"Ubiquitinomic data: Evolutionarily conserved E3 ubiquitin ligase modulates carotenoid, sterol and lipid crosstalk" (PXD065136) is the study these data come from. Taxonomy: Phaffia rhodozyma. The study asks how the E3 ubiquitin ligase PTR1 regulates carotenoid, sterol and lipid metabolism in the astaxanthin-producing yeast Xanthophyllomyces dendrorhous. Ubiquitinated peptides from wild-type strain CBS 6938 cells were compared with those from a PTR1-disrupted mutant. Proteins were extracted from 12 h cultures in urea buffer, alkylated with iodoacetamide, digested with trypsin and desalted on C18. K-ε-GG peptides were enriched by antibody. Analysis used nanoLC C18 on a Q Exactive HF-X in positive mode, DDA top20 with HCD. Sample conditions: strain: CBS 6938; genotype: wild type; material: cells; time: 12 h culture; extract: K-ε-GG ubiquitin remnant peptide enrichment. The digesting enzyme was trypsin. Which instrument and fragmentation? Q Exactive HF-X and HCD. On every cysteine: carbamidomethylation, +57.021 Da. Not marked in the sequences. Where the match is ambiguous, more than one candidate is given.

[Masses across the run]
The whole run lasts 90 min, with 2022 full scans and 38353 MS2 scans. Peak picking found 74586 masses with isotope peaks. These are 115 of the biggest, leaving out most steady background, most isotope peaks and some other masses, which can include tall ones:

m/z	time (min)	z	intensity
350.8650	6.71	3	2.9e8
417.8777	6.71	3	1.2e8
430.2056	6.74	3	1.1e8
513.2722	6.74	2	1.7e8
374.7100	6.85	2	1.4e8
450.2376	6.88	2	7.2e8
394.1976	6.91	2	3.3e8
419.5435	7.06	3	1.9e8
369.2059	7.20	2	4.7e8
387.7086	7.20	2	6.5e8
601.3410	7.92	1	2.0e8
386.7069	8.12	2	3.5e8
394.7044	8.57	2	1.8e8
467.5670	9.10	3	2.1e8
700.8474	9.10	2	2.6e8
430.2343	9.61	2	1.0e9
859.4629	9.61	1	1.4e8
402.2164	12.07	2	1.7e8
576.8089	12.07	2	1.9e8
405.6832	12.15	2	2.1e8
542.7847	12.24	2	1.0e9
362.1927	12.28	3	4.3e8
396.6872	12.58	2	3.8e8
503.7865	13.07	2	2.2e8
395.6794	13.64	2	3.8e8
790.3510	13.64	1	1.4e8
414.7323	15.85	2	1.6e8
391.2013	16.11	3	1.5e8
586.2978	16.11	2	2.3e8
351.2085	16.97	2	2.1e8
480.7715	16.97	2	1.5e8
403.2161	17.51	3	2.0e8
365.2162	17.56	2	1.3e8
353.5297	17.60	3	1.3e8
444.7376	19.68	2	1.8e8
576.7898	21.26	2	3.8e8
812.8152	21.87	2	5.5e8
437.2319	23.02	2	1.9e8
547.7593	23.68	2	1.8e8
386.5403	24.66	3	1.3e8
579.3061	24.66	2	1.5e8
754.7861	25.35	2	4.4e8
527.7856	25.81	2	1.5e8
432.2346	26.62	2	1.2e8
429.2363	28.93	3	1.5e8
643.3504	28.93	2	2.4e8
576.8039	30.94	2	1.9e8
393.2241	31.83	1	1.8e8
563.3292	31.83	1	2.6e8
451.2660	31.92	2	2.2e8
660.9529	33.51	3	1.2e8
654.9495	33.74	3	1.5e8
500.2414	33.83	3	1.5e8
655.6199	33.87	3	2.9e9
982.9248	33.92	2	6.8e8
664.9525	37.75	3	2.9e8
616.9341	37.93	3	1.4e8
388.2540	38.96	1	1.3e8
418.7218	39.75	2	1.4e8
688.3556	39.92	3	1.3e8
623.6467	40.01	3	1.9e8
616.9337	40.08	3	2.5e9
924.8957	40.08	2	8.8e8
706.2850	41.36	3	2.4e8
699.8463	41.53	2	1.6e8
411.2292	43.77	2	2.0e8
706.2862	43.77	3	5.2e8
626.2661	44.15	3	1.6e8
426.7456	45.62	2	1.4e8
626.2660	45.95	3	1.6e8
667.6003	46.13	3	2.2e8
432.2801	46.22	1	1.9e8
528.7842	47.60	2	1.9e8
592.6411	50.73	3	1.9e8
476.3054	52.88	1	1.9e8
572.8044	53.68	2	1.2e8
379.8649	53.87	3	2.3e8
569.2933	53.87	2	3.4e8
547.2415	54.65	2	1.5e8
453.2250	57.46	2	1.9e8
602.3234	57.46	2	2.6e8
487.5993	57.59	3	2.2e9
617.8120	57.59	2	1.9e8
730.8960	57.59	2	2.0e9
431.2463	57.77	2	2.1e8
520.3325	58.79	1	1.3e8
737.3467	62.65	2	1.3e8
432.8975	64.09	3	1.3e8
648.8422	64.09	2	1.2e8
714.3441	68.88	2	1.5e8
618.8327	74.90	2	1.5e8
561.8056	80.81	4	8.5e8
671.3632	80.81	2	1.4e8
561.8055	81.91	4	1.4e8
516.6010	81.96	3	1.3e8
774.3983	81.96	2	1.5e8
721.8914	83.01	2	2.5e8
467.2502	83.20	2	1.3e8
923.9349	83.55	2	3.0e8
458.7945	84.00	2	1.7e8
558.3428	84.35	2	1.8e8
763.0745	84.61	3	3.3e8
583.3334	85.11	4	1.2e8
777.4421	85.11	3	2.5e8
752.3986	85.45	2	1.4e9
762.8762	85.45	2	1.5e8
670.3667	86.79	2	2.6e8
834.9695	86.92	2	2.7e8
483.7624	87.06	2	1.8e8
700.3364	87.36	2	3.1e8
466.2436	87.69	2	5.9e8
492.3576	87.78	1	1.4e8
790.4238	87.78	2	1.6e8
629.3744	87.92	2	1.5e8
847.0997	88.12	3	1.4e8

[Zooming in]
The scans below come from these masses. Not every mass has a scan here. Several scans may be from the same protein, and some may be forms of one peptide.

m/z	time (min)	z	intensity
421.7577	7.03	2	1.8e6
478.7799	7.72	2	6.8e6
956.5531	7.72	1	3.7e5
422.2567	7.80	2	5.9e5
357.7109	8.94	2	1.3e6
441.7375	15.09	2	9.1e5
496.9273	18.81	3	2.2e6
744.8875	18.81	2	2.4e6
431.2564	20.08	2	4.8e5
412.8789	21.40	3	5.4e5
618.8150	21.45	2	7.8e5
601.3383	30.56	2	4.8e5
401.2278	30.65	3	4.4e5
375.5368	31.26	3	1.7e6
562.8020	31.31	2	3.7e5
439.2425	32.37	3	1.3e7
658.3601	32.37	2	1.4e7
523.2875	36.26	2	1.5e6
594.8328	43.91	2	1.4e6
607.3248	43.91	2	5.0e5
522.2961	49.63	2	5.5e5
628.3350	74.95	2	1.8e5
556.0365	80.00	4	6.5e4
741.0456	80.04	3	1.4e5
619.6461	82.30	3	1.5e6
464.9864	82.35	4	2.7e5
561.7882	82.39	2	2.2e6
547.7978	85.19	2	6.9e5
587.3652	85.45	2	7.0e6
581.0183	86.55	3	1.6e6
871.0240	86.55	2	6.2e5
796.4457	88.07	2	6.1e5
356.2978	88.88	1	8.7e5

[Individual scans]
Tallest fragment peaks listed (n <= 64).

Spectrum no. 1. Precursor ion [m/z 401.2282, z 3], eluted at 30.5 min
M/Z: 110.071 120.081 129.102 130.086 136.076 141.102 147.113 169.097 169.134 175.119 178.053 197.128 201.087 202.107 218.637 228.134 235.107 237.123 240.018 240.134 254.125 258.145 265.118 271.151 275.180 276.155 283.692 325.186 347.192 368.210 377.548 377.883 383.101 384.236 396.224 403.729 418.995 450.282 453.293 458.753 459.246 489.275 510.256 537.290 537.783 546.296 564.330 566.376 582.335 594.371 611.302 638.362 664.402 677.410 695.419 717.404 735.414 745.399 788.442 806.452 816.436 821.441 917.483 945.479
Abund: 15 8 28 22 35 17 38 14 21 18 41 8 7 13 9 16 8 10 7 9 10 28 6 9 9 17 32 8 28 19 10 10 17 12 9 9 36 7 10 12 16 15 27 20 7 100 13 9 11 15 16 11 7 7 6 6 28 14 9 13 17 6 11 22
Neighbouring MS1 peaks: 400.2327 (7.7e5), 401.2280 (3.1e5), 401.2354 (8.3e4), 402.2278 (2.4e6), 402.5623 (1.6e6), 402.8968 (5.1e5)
Possible identities:
1. APVQAPSTFKR (prob. 0.99)
Identified fragments: 735.414 [y_6], 368.210 [y_6++], 175.119 [y_1], 141.102 [a_2], 459.246 [y_8-NH3++], 169.097 [b_2], 806.452 [y_7], 458.753 [y_8-H2O++], 917.483 [y_8-NH3], 638.362 [y_5], 377.883 [y_10+++ iso1], 377.548 [y_10+++], 788.442 [y_7-H2O], 403.729 [y_7++], 396.224 [b_4], 120.081 [F immonium], 325.186 [internal PVQ], 450.282 [y_3], 717.404 [y_6-H2O]

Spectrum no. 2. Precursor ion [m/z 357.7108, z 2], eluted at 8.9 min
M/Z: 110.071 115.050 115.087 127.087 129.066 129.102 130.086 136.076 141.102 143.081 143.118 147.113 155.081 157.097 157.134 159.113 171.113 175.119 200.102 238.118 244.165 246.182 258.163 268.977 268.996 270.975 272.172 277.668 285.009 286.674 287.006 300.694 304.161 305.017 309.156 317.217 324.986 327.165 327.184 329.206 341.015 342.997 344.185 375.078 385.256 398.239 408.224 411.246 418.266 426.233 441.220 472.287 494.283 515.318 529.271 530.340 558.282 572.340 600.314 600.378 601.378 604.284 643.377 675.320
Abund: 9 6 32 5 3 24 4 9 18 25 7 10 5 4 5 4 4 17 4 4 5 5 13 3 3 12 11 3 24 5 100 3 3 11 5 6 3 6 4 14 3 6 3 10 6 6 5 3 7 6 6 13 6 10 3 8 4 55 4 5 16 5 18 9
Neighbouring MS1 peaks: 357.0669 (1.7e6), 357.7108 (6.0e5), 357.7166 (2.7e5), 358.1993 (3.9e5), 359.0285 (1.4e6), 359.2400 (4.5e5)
Possible identities:
1. AAGPTAVK (prob. 0.99)
Identified fragments: 572.340 [y_6], 115.087 [a_2], 143.081 [b_2], 129.102 [y_1-H2O], 643.377 [y_7], 258.163 [y_5++], 515.318 [y_5], 147.113 [y_1], 418.266 [y_4], 327.165 [internal AGPT], 317.217 [y_3], 246.182 [y_2], 286.674 [y_6++], 130.086 [y_1-NH3], 200.102 [b_3], 277.668 [y_6-H2O++]

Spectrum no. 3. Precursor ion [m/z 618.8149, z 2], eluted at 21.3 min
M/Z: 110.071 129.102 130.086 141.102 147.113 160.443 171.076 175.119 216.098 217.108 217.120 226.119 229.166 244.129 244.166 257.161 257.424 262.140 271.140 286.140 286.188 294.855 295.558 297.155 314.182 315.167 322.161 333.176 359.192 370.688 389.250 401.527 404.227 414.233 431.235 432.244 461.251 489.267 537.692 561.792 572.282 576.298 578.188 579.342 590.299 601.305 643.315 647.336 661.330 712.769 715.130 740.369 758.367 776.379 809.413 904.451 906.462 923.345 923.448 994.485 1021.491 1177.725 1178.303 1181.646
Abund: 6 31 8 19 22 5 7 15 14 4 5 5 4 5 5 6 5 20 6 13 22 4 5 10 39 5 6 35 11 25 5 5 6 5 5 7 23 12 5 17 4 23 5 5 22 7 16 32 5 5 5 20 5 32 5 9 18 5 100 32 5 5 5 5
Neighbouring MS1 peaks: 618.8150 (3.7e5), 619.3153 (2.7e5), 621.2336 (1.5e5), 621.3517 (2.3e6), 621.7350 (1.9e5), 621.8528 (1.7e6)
Possible identities:
1. K[GG]AFEASGVADK (prob. 0.99)
Identified fragments: 923.448 [y_9], 314.182 [b_2], 333.176 [y_3], 647.336 [y_7], 776.379 [y_8], 994.485 [y_10], 129.102 [y_1-H2O], 461.251 [b_3], 576.298 [y_6], 286.188 [a_2], 590.299 [b_4], 147.113 [y_1], 262.140 [y_2], 643.315 [b_5-H2O], 216.098 [internal ASG], 286.140 [internal VAD], 489.267 [y_5], 297.155 [b_2-NH3], 904.451 [b_8], 130.086 [y_1-NH3], 432.244 [y_4], 322.161 [b_5-H2O++], 244.129 [y_2-H2O], 661.330 [b_5], 315.167 [y_3-H2O], 758.367 [y_8-H2O], 414.233 [y_4-H2O], 572.282 [b_4-H2O]

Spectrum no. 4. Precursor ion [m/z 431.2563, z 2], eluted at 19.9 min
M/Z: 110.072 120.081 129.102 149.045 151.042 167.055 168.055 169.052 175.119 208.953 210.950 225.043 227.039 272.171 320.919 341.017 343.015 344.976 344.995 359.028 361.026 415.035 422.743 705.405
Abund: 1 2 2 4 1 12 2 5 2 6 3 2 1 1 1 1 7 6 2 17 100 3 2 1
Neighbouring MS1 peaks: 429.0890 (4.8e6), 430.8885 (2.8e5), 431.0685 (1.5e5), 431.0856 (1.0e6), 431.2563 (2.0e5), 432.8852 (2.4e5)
Possible identities:
1. RFVQVGR (prob. 0.90)
Identified fragments: 175.119 [y_1], 120.081 [F immonium], 422.743 [precursor-NH3++], 705.405 [y_6]

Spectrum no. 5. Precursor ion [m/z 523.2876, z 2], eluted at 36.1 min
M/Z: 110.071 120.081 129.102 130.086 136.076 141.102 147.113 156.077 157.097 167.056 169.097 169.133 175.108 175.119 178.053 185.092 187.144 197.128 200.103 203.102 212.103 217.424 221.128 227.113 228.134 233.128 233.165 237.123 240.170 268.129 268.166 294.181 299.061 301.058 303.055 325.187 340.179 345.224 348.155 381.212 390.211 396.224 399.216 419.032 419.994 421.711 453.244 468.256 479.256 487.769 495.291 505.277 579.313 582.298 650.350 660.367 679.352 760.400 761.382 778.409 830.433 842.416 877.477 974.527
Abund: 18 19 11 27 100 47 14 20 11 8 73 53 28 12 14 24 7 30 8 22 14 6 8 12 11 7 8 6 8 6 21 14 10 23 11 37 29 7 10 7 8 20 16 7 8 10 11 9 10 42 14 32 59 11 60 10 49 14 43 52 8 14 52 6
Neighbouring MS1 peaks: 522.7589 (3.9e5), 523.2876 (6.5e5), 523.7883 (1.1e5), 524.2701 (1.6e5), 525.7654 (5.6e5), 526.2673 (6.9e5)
Compared with scan 1, the neutral mass is about 156.10 Da lighter. Recurring here: scan 1's b_2 and b_4. Moved by the same mass: scan 1's y_3 to 294.181 (y_2 here), y_6 to 579.313 (y_5 here), y_7 to 650.350 (y_6 here).
Possible identities:
1. APVQAPSTFK (prob. 0.99)
Identified fragments: 169.097 [b_2], 650.350 [y_6], 579.313 [y_5], 169.133 [internal PV-CO], 778.409 [y_7], 877.477 [y_8], 141.102 [a_2], 761.382 [y_7-NH3], 487.769 [y_9++], 325.187 [internal PVQ], 197.128 [internal PV], 130.086 [y_1-NH3], 185.092 [internal PS], 268.166 [b_3], 396.224 [b_4], 120.081 [F immonium], 147.113 [y_1], 760.400 [y_7-H2O], 294.181 [y_2], 157.097 [internal PS-CO], 228.134 [internal VQ], 129.102 [y_1-H2O], 479.256 [y_9-NH3++], 200.103 [internal QA], 240.170 [a_3], 974.527 [y_9]

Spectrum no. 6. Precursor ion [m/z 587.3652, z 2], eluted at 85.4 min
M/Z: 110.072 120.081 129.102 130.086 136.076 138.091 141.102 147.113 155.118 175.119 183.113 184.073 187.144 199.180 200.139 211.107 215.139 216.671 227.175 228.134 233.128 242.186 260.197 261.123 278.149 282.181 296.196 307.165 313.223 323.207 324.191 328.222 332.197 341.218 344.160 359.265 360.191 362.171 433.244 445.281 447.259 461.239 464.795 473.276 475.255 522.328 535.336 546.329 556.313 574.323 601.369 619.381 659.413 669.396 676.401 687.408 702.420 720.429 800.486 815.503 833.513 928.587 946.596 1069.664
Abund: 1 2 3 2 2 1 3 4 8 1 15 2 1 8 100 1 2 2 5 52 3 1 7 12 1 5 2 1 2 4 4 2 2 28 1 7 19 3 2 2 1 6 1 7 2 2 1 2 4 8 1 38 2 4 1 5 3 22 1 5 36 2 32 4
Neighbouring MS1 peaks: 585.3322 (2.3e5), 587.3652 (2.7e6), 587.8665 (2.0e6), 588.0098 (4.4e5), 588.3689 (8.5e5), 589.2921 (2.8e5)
Possible identities:
1. NLILTPYVLK (prob. 0.99)
Identified fragments: 200.139 [a_2], 228.134 [b_2], 619.381 [y_5], 833.513 [y_7], 946.596 [y_8], 341.218 [b_3], 720.429 [y_6], 360.191 [internal PYV], 261.123 [internal PY], 199.180 [internal LI-CO], 473.276 [internal PYVL], 359.265 [y_3], 260.197 [y_2], 461.239 [internal TPYV], 227.175 [internal LI], 815.503 [y_7-H2O], 324.191 [b_3-NH3], 147.113 [y_1], 323.207 [b_3-H2O], 233.128 [internal PY-CO], 362.171 [internal TPY], 129.102 [y_1-H2O], 702.420 [y_6-H2O], 136.076 [Y immonium], 522.328 [y_4], 313.223 [a_3], 928.587 [y_8-H2O], 475.255 [internal LTPY], 328.222 [internal ILT], 215.139 [internal LT], 130.086 [y_1-NH3], 464.795 [y_8-H2O++], 242.186 [y_2-H2O], 211.107 [b_2-NH3], 187.144 [internal LT-CO], 344.160 [internal TPY-H2O]

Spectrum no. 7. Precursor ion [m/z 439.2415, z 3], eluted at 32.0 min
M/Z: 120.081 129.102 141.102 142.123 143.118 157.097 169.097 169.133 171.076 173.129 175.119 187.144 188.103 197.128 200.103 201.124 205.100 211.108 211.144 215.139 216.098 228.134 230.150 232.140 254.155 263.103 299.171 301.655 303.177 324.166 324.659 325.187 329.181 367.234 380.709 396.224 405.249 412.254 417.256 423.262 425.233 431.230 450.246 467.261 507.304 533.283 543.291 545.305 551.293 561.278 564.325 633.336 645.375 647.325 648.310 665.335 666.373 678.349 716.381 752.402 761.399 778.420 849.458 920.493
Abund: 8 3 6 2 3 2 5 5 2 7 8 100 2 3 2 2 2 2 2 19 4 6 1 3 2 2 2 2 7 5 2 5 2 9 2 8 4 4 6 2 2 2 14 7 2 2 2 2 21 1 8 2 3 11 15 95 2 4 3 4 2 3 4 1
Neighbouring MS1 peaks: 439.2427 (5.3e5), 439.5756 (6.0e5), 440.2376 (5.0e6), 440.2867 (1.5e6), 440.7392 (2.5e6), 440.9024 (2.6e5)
Against scan 1, this peptide measures about 114.04 Da heavier. The peaks in common include scan 1's b_2, b_4 and y_1. Shifted by that mass, divided by the ion's charge: that scan's y_6 to 849.458, y_6++ to 425.233, y_7 to 920.493.
Possible identities:
1. APVQAPSTFK[GG]R (prob. 0.90)
Identified fragments: 396.224 [b_4], 175.119 [y_1], 120.081 [F immonium], 467.261 [b_5], 141.102 [a_2], 417.256 [y_2], 169.097 [b_2], 849.458 [y_6], 425.233 [y_6++], 633.336 [b_7-H2O], 920.493 [y_7]

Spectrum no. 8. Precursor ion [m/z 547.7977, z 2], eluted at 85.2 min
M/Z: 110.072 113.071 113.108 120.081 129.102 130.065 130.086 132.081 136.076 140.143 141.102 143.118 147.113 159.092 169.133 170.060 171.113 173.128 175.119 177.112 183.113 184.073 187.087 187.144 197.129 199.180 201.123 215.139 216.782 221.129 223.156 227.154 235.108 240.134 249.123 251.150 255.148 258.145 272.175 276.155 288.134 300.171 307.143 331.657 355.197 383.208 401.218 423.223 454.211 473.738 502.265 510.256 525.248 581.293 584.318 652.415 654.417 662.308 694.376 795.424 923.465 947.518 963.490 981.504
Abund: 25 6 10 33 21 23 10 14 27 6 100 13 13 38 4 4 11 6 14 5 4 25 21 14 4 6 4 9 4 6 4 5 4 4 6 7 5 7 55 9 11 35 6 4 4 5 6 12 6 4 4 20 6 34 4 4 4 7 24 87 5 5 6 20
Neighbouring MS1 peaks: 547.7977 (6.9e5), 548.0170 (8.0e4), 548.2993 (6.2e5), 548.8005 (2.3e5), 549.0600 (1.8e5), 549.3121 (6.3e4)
Possible identities:
1. IWTIASFEK (prob. 0.99)
Identified fragments: 795.424 [y_7], 272.175 [a_2], 159.092 [W immonium], 300.171 [b_2], 581.293 [y_5], 120.081 [F immonium], 694.376 [y_6], 129.102 [y_1-H2O], 510.256 [y_4], 981.504 [y_8], 187.144 [internal TI-CO], 147.113 [y_1], 423.223 [y_3], 288.134 [internal WT], 130.086 [y_1-NH3], 215.139 [internal TI], 276.155 [y_2], 258.145 [y_2-H2O], 401.218 [b_3], 963.490 [y_8-H2O], 383.208 [b_3-H2O], 197.129 [internal TI-H2O], 235.108 [internal SF]

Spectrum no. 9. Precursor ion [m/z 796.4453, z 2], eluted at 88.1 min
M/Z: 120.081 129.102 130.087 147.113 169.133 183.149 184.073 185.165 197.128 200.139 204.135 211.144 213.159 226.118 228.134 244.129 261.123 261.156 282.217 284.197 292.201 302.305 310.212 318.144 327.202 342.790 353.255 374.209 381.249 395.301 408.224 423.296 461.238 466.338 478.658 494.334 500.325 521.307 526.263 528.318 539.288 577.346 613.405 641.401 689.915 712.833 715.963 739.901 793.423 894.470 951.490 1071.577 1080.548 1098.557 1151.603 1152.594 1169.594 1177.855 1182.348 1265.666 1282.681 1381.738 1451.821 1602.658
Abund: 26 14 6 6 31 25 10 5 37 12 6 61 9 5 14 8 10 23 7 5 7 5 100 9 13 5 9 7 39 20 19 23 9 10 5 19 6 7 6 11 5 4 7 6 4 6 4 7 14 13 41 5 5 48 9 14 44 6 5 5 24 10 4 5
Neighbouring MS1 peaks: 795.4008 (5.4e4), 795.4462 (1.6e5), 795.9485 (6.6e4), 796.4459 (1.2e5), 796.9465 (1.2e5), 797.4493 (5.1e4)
Possible identities:
1. LPVLAFGTGTNLFNK (prob. 0.99)
Identified fragments: 310.212 [b_3], 211.144 [b_2], 1098.557 [y_10], 1169.594 [y_11], 951.490 [y_9], 381.249 [internal PVLA], 197.128 [internal PV], 169.133 [internal PV-CO], 120.081 [F immonium], 183.149 [a_2], 1282.681 [y_12], 261.156 [y_2], 423.296 [b_4], 395.301 [a_4], 494.334 [b_5], 408.224 [y_3], 228.134 [internal NL], 129.102 [y_1-H2O], 793.423 [y_7], 894.470 [y_8], 200.139 [internal NL-CO], 528.318 [internal PVLAF], 466.338 [a_5], 1381.738 [y_13], 213.159 [internal VL], 244.129 [y_2-NH3], 521.307 [y_4], 613.405 [a_6], 739.901 [y_14++], 292.201 [b_3-H2O], 282.217 [a_3], 130.087 [y_1-NH3], 147.113 [y_1], 641.401 [b_6], 284.197 [internal VLA], 1071.577 [b_11], 1080.548 [y_10-H2O], 185.165 [internal VL-CO]

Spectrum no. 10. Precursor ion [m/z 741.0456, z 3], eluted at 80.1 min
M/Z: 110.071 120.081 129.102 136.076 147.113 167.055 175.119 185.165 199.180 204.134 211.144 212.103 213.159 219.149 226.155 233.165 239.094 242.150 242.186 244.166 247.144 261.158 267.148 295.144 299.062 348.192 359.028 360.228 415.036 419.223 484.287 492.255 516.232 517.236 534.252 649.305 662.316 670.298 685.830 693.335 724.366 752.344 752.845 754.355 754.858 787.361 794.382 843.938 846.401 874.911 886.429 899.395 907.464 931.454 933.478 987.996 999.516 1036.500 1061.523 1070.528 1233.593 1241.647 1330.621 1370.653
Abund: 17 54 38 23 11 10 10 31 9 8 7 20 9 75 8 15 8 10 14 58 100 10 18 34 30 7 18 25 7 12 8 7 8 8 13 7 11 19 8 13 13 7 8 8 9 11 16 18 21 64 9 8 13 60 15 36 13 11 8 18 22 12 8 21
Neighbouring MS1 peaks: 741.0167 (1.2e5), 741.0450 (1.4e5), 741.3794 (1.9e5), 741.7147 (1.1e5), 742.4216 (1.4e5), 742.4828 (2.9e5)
Possible identities:
1. VFILGPSHHYYLTSCALSR (prob. 0.99)
Identified fragments: 247.144 [b_2], 219.149 [a_2], 874.911 [y_15++], 931.454 [y_16++], 120.081 [F immonium], 987.996 [y_17++], 295.144 [y_5-NH3++], 360.228 [b_3], 136.076 [Y immonium], 1233.593 [y_10], 1370.653 [y_11], 846.401 [y_14++], 1070.528 [y_9], 110.071 [H immonium], 794.382 [y_7], 233.165 [internal FI-CO], 693.335 [y_6], 907.464 [y_8], 175.119 [y_1], 261.158 [internal FI], 754.858 [y_12++ iso1], 754.355 [y_12++], 685.830 [y_11++], 1061.523 [y_18++]

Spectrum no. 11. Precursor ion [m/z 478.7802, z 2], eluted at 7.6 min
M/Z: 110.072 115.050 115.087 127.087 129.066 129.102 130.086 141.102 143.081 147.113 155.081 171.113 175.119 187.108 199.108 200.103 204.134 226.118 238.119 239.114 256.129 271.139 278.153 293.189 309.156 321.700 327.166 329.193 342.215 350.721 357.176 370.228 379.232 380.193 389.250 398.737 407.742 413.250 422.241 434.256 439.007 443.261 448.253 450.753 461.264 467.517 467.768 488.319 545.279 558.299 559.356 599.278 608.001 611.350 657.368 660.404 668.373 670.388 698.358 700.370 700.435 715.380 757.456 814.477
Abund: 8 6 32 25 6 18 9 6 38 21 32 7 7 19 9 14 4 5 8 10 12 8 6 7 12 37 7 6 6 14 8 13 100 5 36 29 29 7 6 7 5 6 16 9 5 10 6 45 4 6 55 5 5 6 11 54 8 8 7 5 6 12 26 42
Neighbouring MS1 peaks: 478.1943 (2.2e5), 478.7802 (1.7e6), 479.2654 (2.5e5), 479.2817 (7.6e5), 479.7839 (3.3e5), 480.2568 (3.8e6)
Against scan 2, the neutral mass is about 242.14 Da heavier. The peaks in common include scan 2's b_2, b_3 and y_1. Moved by the same mass, divided by the ion's charge: scan 2's y_2 to 488.319 (y_3 here), y_3 to 559.356 (y_4 here), y_4 to 660.404 (y_5 here), y_5 to 757.456 (y_6 here), y_5++ to 379.232 (y_6++ here).
Possible identities:
1. AAGPTAVK[GG]K (prob. 0.99)
Identified fragments: 379.232 [y_6++], 559.356 [y_4], 660.404 [y_5], 488.319 [y_3], 814.477 [y_7], 143.081 [b_2], 321.700 [y_5-H2O++], 389.250 [y_2], 155.081 [internal GP], 115.087 [a_2], 398.737 [y_7-H2O++], 407.742 [y_7++], 757.456 [y_6], 127.087 [internal GP-CO], 147.113 [y_1], 129.102 [y_1-H2O], 200.103 [b_3], 370.228 [y_6-H2O++], 256.129 [internal GPT], 130.086 [y_1-NH3], 199.108 [internal PT], 238.119 [internal GPT-H2O], 413.250 [internal AVK[GG]], 327.166 [internal AGPT], 434.256 [y_8-H2O++], 171.113 [internal AV], 129.066 [internal AG], 443.261 [y_8++], 342.215 [internal VK[GG]], 611.350 [internal PTAVK[GG]], 380.193 [b_5-H2O], 226.118 [internal AGP]

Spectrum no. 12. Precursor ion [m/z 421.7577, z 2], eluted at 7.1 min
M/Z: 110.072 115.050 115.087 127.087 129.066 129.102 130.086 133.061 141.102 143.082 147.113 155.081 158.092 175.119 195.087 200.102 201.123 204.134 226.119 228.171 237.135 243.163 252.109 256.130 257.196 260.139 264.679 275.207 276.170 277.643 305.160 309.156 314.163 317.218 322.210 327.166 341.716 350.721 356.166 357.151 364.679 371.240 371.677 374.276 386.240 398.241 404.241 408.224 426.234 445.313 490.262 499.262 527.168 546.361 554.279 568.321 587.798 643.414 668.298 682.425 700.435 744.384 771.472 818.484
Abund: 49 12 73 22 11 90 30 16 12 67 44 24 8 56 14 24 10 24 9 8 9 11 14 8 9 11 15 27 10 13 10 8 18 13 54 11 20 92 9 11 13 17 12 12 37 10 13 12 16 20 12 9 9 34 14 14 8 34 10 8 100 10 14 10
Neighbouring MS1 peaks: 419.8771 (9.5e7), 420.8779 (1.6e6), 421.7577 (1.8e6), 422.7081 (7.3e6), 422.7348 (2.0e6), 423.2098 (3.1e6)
Compared with scan 11, this peptide measures about 114.04 Da lighter. Recurring here: scan 11's b_2, b_3 and y_1. Moved by the same mass: scan 11's y_2 to 275.207, y_3 to 374.276, y_4 to 445.313, y_5 to 546.361, y_6 to 643.414.
Possible identities:
1. AAGPTAVKK (prob. 0.99)
Identified fragments: 700.435 [y_7], 350.721 [y_7++], 129.102 [y_1-H2O], 115.087 [a_2], 143.082 [b_2], 322.210 [y_6++], 147.113 [y_1], 386.240 [y_8++], 643.414 [y_6], 546.361 [y_5], 130.086 [y_1-NH3], 275.207 [y_2], 155.081 [internal GP], 200.102 [b_3], 127.087 [internal GP-CO], 445.313 [y_4], 341.716 [y_7-H2O++], 264.679 [y_5-H2O++], 771.472 [y_8], 374.276 [y_3], 327.166 [internal AGPT], 129.066 [internal AG], 226.119 [internal AGP], 257.196 [y_2-H2O], 228.171 [internal VK], 256.130 [internal GPT], 682.425 [y_7-H2O]

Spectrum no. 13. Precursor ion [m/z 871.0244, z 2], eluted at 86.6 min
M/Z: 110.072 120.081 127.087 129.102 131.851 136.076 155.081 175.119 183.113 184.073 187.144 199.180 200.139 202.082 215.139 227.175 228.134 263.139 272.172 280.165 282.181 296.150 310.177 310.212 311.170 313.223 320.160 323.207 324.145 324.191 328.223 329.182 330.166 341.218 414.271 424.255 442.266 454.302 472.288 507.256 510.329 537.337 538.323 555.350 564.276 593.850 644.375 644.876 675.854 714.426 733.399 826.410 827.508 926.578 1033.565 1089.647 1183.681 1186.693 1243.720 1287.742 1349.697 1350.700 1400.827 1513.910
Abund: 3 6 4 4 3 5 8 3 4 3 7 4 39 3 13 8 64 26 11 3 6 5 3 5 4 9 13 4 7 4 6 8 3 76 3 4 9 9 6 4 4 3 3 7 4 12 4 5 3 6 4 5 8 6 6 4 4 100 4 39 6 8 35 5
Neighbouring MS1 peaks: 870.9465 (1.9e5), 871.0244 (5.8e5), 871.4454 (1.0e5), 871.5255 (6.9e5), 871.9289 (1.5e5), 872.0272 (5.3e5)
Relative to scan 6, the neutral mass is about 567.32 Da heavier. Recurring here: that scan's b_2 and b_3. Moved by the same mass: scan 6's y_1 to 714.426 (y_5 here), y_2 to 827.508 (y_6 here), y_3 to 926.578 (y_7 here), y_4 to 1089.647 (y_8 here), y_5 to 1186.693 (y_9 here).
Possible identities:
1. NLILTPYVLK[GG]SLPR (prob. 0.99)
Identified fragments: 1186.693 [y_9], 341.218 [b_3], 228.134 [b_2], 200.139 [a_2], 1287.742 [y_10], 1400.827 [y_11], 263.139 [internal YV], 215.139 [internal LT], 593.850 [y_9++], 272.172 [y_2], 454.302 [b_4], 313.223 [a_3], 227.175 [internal LI], 827.508 [y_6], 187.144 [internal LT-CO], 555.350 [b_5], 328.223 [internal ILT], 926.578 [y_7], 472.288 [y_4], 714.426 [y_5], 1513.910 [y_12], 644.876 [y_10++ iso1], 310.212 [internal ILT-H2O], 136.076 [Y immonium], 644.375 [y_10++], 199.180 [internal LI-CO], 324.191 [b_3-NH3], 1089.647 [y_8], 323.207 [b_3-H2O], 175.119 [y_1], 538.323 [b_5-NH3], 537.337 [b_5-H2O]

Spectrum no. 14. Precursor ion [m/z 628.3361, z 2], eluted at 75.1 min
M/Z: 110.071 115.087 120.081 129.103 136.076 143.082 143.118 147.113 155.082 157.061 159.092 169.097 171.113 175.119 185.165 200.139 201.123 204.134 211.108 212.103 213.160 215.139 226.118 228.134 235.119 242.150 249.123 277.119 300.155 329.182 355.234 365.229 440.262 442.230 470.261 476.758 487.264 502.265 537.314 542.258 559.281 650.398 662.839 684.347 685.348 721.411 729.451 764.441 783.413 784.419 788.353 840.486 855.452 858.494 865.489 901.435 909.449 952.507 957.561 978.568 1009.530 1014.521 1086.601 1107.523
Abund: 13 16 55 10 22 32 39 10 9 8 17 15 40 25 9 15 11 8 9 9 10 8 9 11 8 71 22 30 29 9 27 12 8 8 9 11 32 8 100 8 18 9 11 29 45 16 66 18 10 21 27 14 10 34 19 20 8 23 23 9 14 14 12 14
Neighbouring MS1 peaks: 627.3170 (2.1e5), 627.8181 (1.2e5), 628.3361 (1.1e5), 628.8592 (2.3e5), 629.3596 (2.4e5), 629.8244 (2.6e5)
Possible identities:
1. [Carbamyl]-VVLLNDGPSNGK (prob. 0.85)
Identified fragments: 242.150 [b_2], 143.082 [b_1], 355.234 [b_3], 788.353 [y_8], 901.435 [y_9], 559.281 [y_6], 115.087 [a_1], 1014.521 [y_10], 129.103 [y_1-H2O], 147.113 [y_1], 204.134 [y_2], 502.265 [y_5], 542.258 [y_6-NH3]

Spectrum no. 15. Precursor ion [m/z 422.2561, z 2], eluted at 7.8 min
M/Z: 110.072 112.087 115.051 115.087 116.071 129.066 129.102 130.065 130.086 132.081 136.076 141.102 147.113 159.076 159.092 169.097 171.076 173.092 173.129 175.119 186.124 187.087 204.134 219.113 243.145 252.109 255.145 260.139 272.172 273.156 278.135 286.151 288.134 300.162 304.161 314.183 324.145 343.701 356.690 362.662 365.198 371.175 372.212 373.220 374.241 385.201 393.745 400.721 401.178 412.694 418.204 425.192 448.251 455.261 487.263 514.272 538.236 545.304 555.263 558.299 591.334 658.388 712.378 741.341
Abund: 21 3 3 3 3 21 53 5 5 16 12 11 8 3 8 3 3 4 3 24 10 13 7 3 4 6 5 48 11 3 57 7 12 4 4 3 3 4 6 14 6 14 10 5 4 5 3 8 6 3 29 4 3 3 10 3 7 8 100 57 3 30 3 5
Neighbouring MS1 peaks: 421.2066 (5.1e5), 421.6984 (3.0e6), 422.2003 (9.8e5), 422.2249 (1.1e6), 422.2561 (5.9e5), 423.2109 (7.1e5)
Possible identities:
1. K[GG]AVGGLGK (prob. 0.90)
Identified fragments: 129.102 [y_1-H2O], 186.124 [y_2-H2O], 147.113 [y_1], 204.134 [y_2], 130.086 [y_1-NH3], 255.145 [b_5-H2O++], 374.241 [y_4], 314.183 [b_2]

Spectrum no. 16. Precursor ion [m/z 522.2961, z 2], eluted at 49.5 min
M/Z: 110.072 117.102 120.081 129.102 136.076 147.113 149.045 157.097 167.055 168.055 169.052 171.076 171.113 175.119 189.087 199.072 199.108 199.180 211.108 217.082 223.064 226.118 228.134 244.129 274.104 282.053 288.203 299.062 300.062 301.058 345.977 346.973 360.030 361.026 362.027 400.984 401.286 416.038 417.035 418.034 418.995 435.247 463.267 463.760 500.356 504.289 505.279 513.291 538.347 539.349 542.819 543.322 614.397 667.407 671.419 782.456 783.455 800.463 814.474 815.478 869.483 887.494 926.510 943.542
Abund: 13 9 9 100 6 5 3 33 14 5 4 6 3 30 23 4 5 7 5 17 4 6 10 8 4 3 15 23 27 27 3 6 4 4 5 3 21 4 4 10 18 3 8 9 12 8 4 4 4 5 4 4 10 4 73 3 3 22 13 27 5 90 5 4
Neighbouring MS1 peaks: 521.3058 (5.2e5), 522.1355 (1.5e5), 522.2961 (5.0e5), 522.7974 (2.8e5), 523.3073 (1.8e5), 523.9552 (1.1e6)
Possible identities:
1. GVSEGNVLLR (prob. 0.99)
Identified fragments: 129.102 [a_2], 887.494 [y_8], 671.419 [y_6], 157.097 [b_2], 175.119 [y_1], 189.087 [internal SE-CO], 800.463 [y_7], 401.286 [y_3], 217.082 [internal SE], 288.203 [y_2], 500.356 [y_4], 614.397 [y_5], 244.129 [b_3], 226.118 [b_3-H2O], 513.291 [precursor-H2O++], 274.104 [internal SEG], 199.072 [internal SE-H2O], 435.247 [y_8-H2O++], 782.456 [y_7-H2O]

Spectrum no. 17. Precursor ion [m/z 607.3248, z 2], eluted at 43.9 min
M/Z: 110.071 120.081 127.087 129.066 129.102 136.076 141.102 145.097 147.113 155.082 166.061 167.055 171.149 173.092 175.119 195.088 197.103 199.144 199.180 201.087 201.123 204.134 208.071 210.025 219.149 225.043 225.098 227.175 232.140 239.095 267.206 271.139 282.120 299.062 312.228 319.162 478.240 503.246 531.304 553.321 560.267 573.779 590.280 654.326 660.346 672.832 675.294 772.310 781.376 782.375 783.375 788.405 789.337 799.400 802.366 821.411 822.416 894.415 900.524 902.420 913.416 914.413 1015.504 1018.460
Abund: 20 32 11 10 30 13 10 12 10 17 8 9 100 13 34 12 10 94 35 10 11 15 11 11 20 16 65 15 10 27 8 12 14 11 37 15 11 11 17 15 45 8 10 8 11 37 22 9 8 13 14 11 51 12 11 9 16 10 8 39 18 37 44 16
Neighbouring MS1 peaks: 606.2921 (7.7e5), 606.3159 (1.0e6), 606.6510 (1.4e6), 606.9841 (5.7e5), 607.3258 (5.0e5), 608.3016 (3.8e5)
Possible identities:
1. VVLLNDGPSN[Deamidated]GK (prob. 0.98)
Identified fragments: 171.149 [a_2], 199.144 [b_2], 789.337 [y_8], 560.267 [y_6], 1015.504 [y_10], 902.420 [y_9], 312.228 [b_3], 129.102 [y_1-H2O], 675.294 [y_7], 204.134 [y_2], 319.162 [y_3], 503.246 [y_5], 147.113 [y_1], 772.310 [y_8-NH3]

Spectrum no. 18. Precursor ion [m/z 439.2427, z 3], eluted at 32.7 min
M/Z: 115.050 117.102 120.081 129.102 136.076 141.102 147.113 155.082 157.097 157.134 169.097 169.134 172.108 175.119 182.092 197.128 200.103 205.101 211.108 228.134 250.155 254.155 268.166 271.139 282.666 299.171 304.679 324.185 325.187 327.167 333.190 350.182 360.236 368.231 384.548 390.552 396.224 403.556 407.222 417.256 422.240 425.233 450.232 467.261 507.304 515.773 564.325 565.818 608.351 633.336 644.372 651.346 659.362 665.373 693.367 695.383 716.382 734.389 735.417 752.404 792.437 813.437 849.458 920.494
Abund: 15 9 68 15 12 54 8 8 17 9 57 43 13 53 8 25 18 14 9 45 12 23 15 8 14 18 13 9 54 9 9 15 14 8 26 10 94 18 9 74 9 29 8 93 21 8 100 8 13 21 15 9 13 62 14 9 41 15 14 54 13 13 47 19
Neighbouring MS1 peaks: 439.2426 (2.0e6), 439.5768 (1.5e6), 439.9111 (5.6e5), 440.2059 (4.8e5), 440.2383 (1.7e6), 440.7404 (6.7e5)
The same precursor as scan 7. The peaks in common include that scan's b_2, b_4, b_5, y_1, y_2, y_6, y_6++ and y_7.
Possible identities:
1. APVQAPSTFK[GG]R (prob. 0.99)
Identified fragments: 396.224 [b_4], 467.261 [b_5], 417.256 [y_2], 120.081 [F immonium], 665.373 [y_4], 169.097 [b_2], 325.187 [internal PVQ], 141.102 [a_2], 175.119 [y_1], 849.458 [y_6], 228.134 [internal VQ], 169.134 [internal PV-CO], 425.233 [y_6++], 197.128 [internal PV], 633.336 [b_7-H2O], 920.494 [y_7], 299.171 [internal VQA], 200.103 [internal QA], 734.389 [b_8-H2O], 268.166 [b_3], 282.666 [y_3++], 172.108 [internal QA-CO], 250.155 [b_3-H2O], 651.346 [b_7], 333.190 [y_4++], 324.185 [y_4-H2O++], 450.232 [b_5-NH3], 515.773 [y_8-H2O++], 368.231 [a_4]

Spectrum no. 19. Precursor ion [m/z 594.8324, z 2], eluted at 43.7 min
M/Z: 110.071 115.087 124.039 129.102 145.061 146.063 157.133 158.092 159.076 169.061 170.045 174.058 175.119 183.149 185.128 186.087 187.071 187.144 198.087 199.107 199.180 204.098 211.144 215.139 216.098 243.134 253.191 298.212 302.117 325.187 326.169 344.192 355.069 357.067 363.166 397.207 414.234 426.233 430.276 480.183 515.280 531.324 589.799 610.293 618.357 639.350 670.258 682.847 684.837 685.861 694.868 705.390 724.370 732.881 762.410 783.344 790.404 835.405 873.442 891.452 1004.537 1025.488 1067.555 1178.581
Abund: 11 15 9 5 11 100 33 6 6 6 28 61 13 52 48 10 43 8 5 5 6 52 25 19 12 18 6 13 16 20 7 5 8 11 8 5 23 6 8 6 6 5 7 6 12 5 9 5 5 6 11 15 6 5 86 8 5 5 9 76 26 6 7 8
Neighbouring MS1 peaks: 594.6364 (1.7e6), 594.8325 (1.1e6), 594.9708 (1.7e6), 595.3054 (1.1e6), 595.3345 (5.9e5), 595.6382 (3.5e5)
Possible identities:
1. ALIEGSSTGVVR (prob. 0.99)
Identified fragments: 762.410 [y_8], 891.452 [y_9], 185.128 [b_2], 157.133 [a_2], 1004.537 [y_10], 705.390 [y_7], 175.119 [y_1], 298.212 [b_3], 618.357 [y_6], 873.442 [y_9-H2O], 430.276 [y_4], 158.092 [y_1-NH3], 344.192 [y_7-H2O++], 531.324 [y_5]

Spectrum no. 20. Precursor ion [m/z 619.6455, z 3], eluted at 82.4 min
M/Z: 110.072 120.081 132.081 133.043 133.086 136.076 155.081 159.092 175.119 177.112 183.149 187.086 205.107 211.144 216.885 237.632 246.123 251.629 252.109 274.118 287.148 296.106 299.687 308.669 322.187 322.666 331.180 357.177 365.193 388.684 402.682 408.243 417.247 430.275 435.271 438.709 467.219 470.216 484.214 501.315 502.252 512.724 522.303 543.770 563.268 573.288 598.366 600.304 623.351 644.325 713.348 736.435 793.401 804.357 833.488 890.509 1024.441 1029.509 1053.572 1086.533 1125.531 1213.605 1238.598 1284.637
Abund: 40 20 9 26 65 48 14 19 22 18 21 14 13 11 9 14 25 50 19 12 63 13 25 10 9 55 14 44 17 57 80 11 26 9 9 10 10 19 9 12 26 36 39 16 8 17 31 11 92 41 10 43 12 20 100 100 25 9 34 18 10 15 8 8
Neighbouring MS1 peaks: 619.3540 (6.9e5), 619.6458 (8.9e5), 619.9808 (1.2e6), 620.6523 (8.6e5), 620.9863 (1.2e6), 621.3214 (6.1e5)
Possible identities:
1. HNIHAACYGPLTSLFR (prob. 0.99)
Identified fragments: 890.509 [y_8], 833.488 [y_7], 623.351 [y_5], 402.682 [b_7++], 287.148 [b_5++], 322.666 [b_6++], 251.629 [b_4++], 136.076 [Y immonium], 736.435 [y_6], 644.325 [b_6], 110.072 [H immonium], 522.303 [y_4], 512.724 [b_9++], 1053.572 [y_9], 417.247 [y_7++], 133.043 [C(cam) immonium], 502.252 [b_4], 1024.441 [b_9], 175.119 [y_1], 183.149 [internal PL-CO], 120.081 [F immonium], 804.357 [b_7], 252.109 [b_2], 573.288 [b_5], 365.193 [b_3], 1213.605 [y_10], 155.081 [internal GP], 211.144 [internal PL], 408.243 [y_7-H2O++], 484.214 [b_8++], 322.187 [y_2], 435.271 [y_3], 1284.637 [y_11]

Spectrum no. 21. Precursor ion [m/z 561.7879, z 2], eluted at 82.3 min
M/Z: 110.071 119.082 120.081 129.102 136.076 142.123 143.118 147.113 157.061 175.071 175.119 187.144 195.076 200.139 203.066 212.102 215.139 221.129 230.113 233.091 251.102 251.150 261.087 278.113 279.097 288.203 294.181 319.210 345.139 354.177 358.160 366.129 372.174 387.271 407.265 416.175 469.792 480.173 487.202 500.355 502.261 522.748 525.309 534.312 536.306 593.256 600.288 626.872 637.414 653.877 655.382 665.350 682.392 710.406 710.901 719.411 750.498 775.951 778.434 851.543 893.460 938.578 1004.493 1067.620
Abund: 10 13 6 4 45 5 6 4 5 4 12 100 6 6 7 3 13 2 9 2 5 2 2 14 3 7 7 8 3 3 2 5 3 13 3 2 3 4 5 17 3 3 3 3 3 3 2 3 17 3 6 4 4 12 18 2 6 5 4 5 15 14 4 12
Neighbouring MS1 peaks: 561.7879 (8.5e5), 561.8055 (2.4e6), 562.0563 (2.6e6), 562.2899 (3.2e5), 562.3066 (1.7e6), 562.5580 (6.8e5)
Possible identities:
1. TQDLEELFK (prob. 0.90)
Identified fragments: 893.460 [y_7], 230.113 [b_2], 294.181 [y_2], 120.081 [F immonium], 129.102 [y_1-H2O], 147.113 [y_1], 665.350 [y_5], 778.434 [y_6], 1004.493 [y_8-NH3], 407.265 [y_3], 502.261 [y_8-H2O++], 536.306 [y_4], 212.102 [b_2-H2O], 345.139 [b_3]

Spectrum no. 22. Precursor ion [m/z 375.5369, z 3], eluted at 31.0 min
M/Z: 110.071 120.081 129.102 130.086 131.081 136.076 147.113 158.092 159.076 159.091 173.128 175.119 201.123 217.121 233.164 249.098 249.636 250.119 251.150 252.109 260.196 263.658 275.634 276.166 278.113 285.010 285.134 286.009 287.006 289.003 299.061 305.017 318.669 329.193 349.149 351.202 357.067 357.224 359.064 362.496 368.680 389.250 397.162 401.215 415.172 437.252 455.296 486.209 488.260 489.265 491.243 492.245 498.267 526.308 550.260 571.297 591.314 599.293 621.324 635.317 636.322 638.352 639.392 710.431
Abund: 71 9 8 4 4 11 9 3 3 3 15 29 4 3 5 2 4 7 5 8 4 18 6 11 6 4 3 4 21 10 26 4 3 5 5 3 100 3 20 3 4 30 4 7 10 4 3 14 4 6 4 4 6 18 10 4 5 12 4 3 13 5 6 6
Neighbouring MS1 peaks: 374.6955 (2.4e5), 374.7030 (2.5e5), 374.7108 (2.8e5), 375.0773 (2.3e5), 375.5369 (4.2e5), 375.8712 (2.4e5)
Possible identities:
1. HNYALHLTR (prob. 0.99)
Identified fragments: 110.071 [H immonium], 389.250 [y_3], 175.119 [y_1], 263.658 [y_4++], 526.308 [y_4], 486.209 [b_4], 599.293 [b_5], 276.166 [y_2], 136.076 [Y immonium], 415.172 [b_3], 252.109 [b_2], 639.392 [y_5], 710.431 [y_6], 349.149 [internal NYA], 437.252 [y_7++], 397.162 [b_3-H2O], 571.297 [a_5], 368.680 [b_6++], 158.092 [y_1-NH3]

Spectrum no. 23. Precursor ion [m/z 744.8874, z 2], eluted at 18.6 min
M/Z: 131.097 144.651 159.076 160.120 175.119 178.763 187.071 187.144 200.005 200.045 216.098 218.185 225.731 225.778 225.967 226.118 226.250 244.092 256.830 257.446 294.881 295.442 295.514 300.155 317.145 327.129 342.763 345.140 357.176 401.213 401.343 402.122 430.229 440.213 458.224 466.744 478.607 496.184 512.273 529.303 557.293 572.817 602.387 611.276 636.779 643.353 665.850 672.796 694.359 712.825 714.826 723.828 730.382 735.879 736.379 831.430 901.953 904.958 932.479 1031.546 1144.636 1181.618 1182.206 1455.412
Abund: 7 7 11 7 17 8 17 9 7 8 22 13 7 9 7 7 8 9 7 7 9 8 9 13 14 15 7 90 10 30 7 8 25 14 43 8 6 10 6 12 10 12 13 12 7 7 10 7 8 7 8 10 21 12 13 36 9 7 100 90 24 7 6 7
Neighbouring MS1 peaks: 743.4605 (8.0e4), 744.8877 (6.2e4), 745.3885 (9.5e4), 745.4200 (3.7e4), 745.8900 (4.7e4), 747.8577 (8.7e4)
Possible identities:
1. TGGEIVTTSNKPER (prob. 0.99)
Identified fragments: 932.479 [y_8], 1031.546 [y_9], 345.140 [b_4], 458.224 [b_5], 831.430 [y_7], 401.213 [y_3], 430.229 [a_5], 1144.636 [y_10], 216.098 [b_3], 730.382 [y_6], 175.119 [y_1], 187.071 [internal GE], 327.129 [b_4-H2O], 317.145 [a_4], 440.213 [b_5-H2O], 300.155 [internal GEI], 736.379 [precursor-NH3++], 572.817 [y_10++], 529.303 [y_4], 735.879 [precursor-H2O++], 159.076 [b_2], 665.850 [y_12++], 557.293 [b_6], 357.176 [internal GGEI], 244.092 [internal GGE], 694.359 [y_13++], 466.744 [y_8++], 643.353 [y_5]

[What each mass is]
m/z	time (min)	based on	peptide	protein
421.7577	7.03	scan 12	AAGPTAVKK	Ribosomal protein (A0A0F7SLH7)
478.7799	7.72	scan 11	AAGPTAVK[GG]K	Ribosomal protein (A0A0F7SLH7)
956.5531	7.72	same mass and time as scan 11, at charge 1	AAGPTAVK[GG]K	Ribosomal protein (A0A0F7SLH7)
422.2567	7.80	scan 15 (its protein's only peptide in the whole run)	K[GG]AVGGLGK	DCD of Homo sapiens, a contaminant (rests on one peptide)
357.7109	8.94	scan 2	AAGPTAVK	Ribosomal protein (A0A0F7SLH7)
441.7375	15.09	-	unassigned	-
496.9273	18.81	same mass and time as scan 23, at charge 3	TGGEIVTTSNKPER	Aldo/keto reductase family proteins (A0A0F7SJ59)
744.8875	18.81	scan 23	TGGEIVTTSNKPER	Aldo/keto reductase family proteins (A0A0F7SJ59)
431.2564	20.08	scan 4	RFVQVGR	Ribosomal protein (A0A0F7SLH7)
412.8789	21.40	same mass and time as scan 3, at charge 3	K[GG]AFEASGVADK	Ribosomal protein (A0A0F7SLH7)
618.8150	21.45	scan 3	K[GG]AFEASGVADK	Ribosomal protein (A0A0F7SLH7)
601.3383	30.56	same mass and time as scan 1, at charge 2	APVQAPSTFKR	Ribosomal protein (A0A0F7SLH7)
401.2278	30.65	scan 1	APVQAPSTFKR	Ribosomal protein (A0A0F7SLH7)
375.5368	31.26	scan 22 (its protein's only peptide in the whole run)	HNYALHLTR	Chaperone, endoplasmic reticulum protein-folding, fungi (A0A0F7SGH9) (rests on one peptide)
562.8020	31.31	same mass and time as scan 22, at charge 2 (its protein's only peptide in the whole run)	HNYALHLTR	Chaperone, endoplasmic reticulum protein-folding, fungi (A0A0F7SGH9) (rests on one peptide)
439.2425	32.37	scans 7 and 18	APVQAPSTFK[GG]R	Ribosomal protein (A0A0F7SLH7)
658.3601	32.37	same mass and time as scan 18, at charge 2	APVQAPSTFK[GG]R	Ribosomal protein (A0A0F7SLH7)
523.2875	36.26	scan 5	APVQAPSTFK	Ribosomal protein (A0A0F7SLH7)
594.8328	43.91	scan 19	ALIEGSSTGVVR	Ribosomal protein (A0A0F7SLH7)
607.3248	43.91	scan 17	VVLLNDGPSN[Deamidated]GK	Ribosomal protein (A0A0F7SLH7)
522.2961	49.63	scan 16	GVSEGNVLLR	Aldo/keto reductase family proteins (A0A0F7SJ59)
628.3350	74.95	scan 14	[Carbamyl]-VVLLNDGPSNGK	Ribosomal protein (A0A0F7SLH7)
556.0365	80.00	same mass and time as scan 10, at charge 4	VFILGPSHHYYLTSCALSR	Predicted dioxygenase (A0A0F7SMH8)
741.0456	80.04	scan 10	VFILGPSHHYYLTSCALSR	Predicted dioxygenase (A0A0F7SMH8)
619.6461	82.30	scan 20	HNIHAACYGPLTSLFR	Aldo/keto reductase family proteins (A0A0F7SJ59)
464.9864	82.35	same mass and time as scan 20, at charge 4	HNIHAACYGPLTSLFR	Aldo/keto reductase family proteins (A0A0F7SJ59)
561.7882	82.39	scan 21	TQDLEELFK	Aldo/keto reductase family proteins (A0A0F7SJ59)
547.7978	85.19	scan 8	IWTIASFEK	Predicted dioxygenase (A0A0F7SMH8)
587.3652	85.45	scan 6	NLILTPYVLK	Ribosomal protein (A0A0F7SLH7)
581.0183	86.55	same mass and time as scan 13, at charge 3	NLILTPYVLK[GG]SLPR	Ribosomal protein (A0A0F7SLH7)
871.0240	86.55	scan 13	NLILTPYVLK[GG]SLPR	Ribosomal protein (A0A0F7SLH7)
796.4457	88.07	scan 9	LPVLAFGTGTNLFNK	Aldo/keto reductase family proteins (A0A0F7SJ59)
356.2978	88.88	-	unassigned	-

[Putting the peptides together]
- Scans 1, 2, 3, 4, 5, 6, 7, 11, 12, 13, 14, 17, 18 and 19: 10 peptides of Ribosomal protein (A0A0F7SLH7, Phaffia rhodozyma). These scans cover residues 16-44, 57-68 and 75-107 of its 156 residues.
- Scans 8 and 10: 2 peptides of Predicted dioxygenase (A0A0F7SMH8, Phaffia rhodozyma). These scans cover residues 83-101 and 423-431 of its 784 residues.
- Scans 9, 16, 20, 21 and 23: 5 peptides of Aldo/keto reductase family proteins (A0A0F7SJ59, Phaffia rhodozyma). These scans cover residues 12-26, 133-141, 172-187, 205-214 and 220-233 of its 272 residues.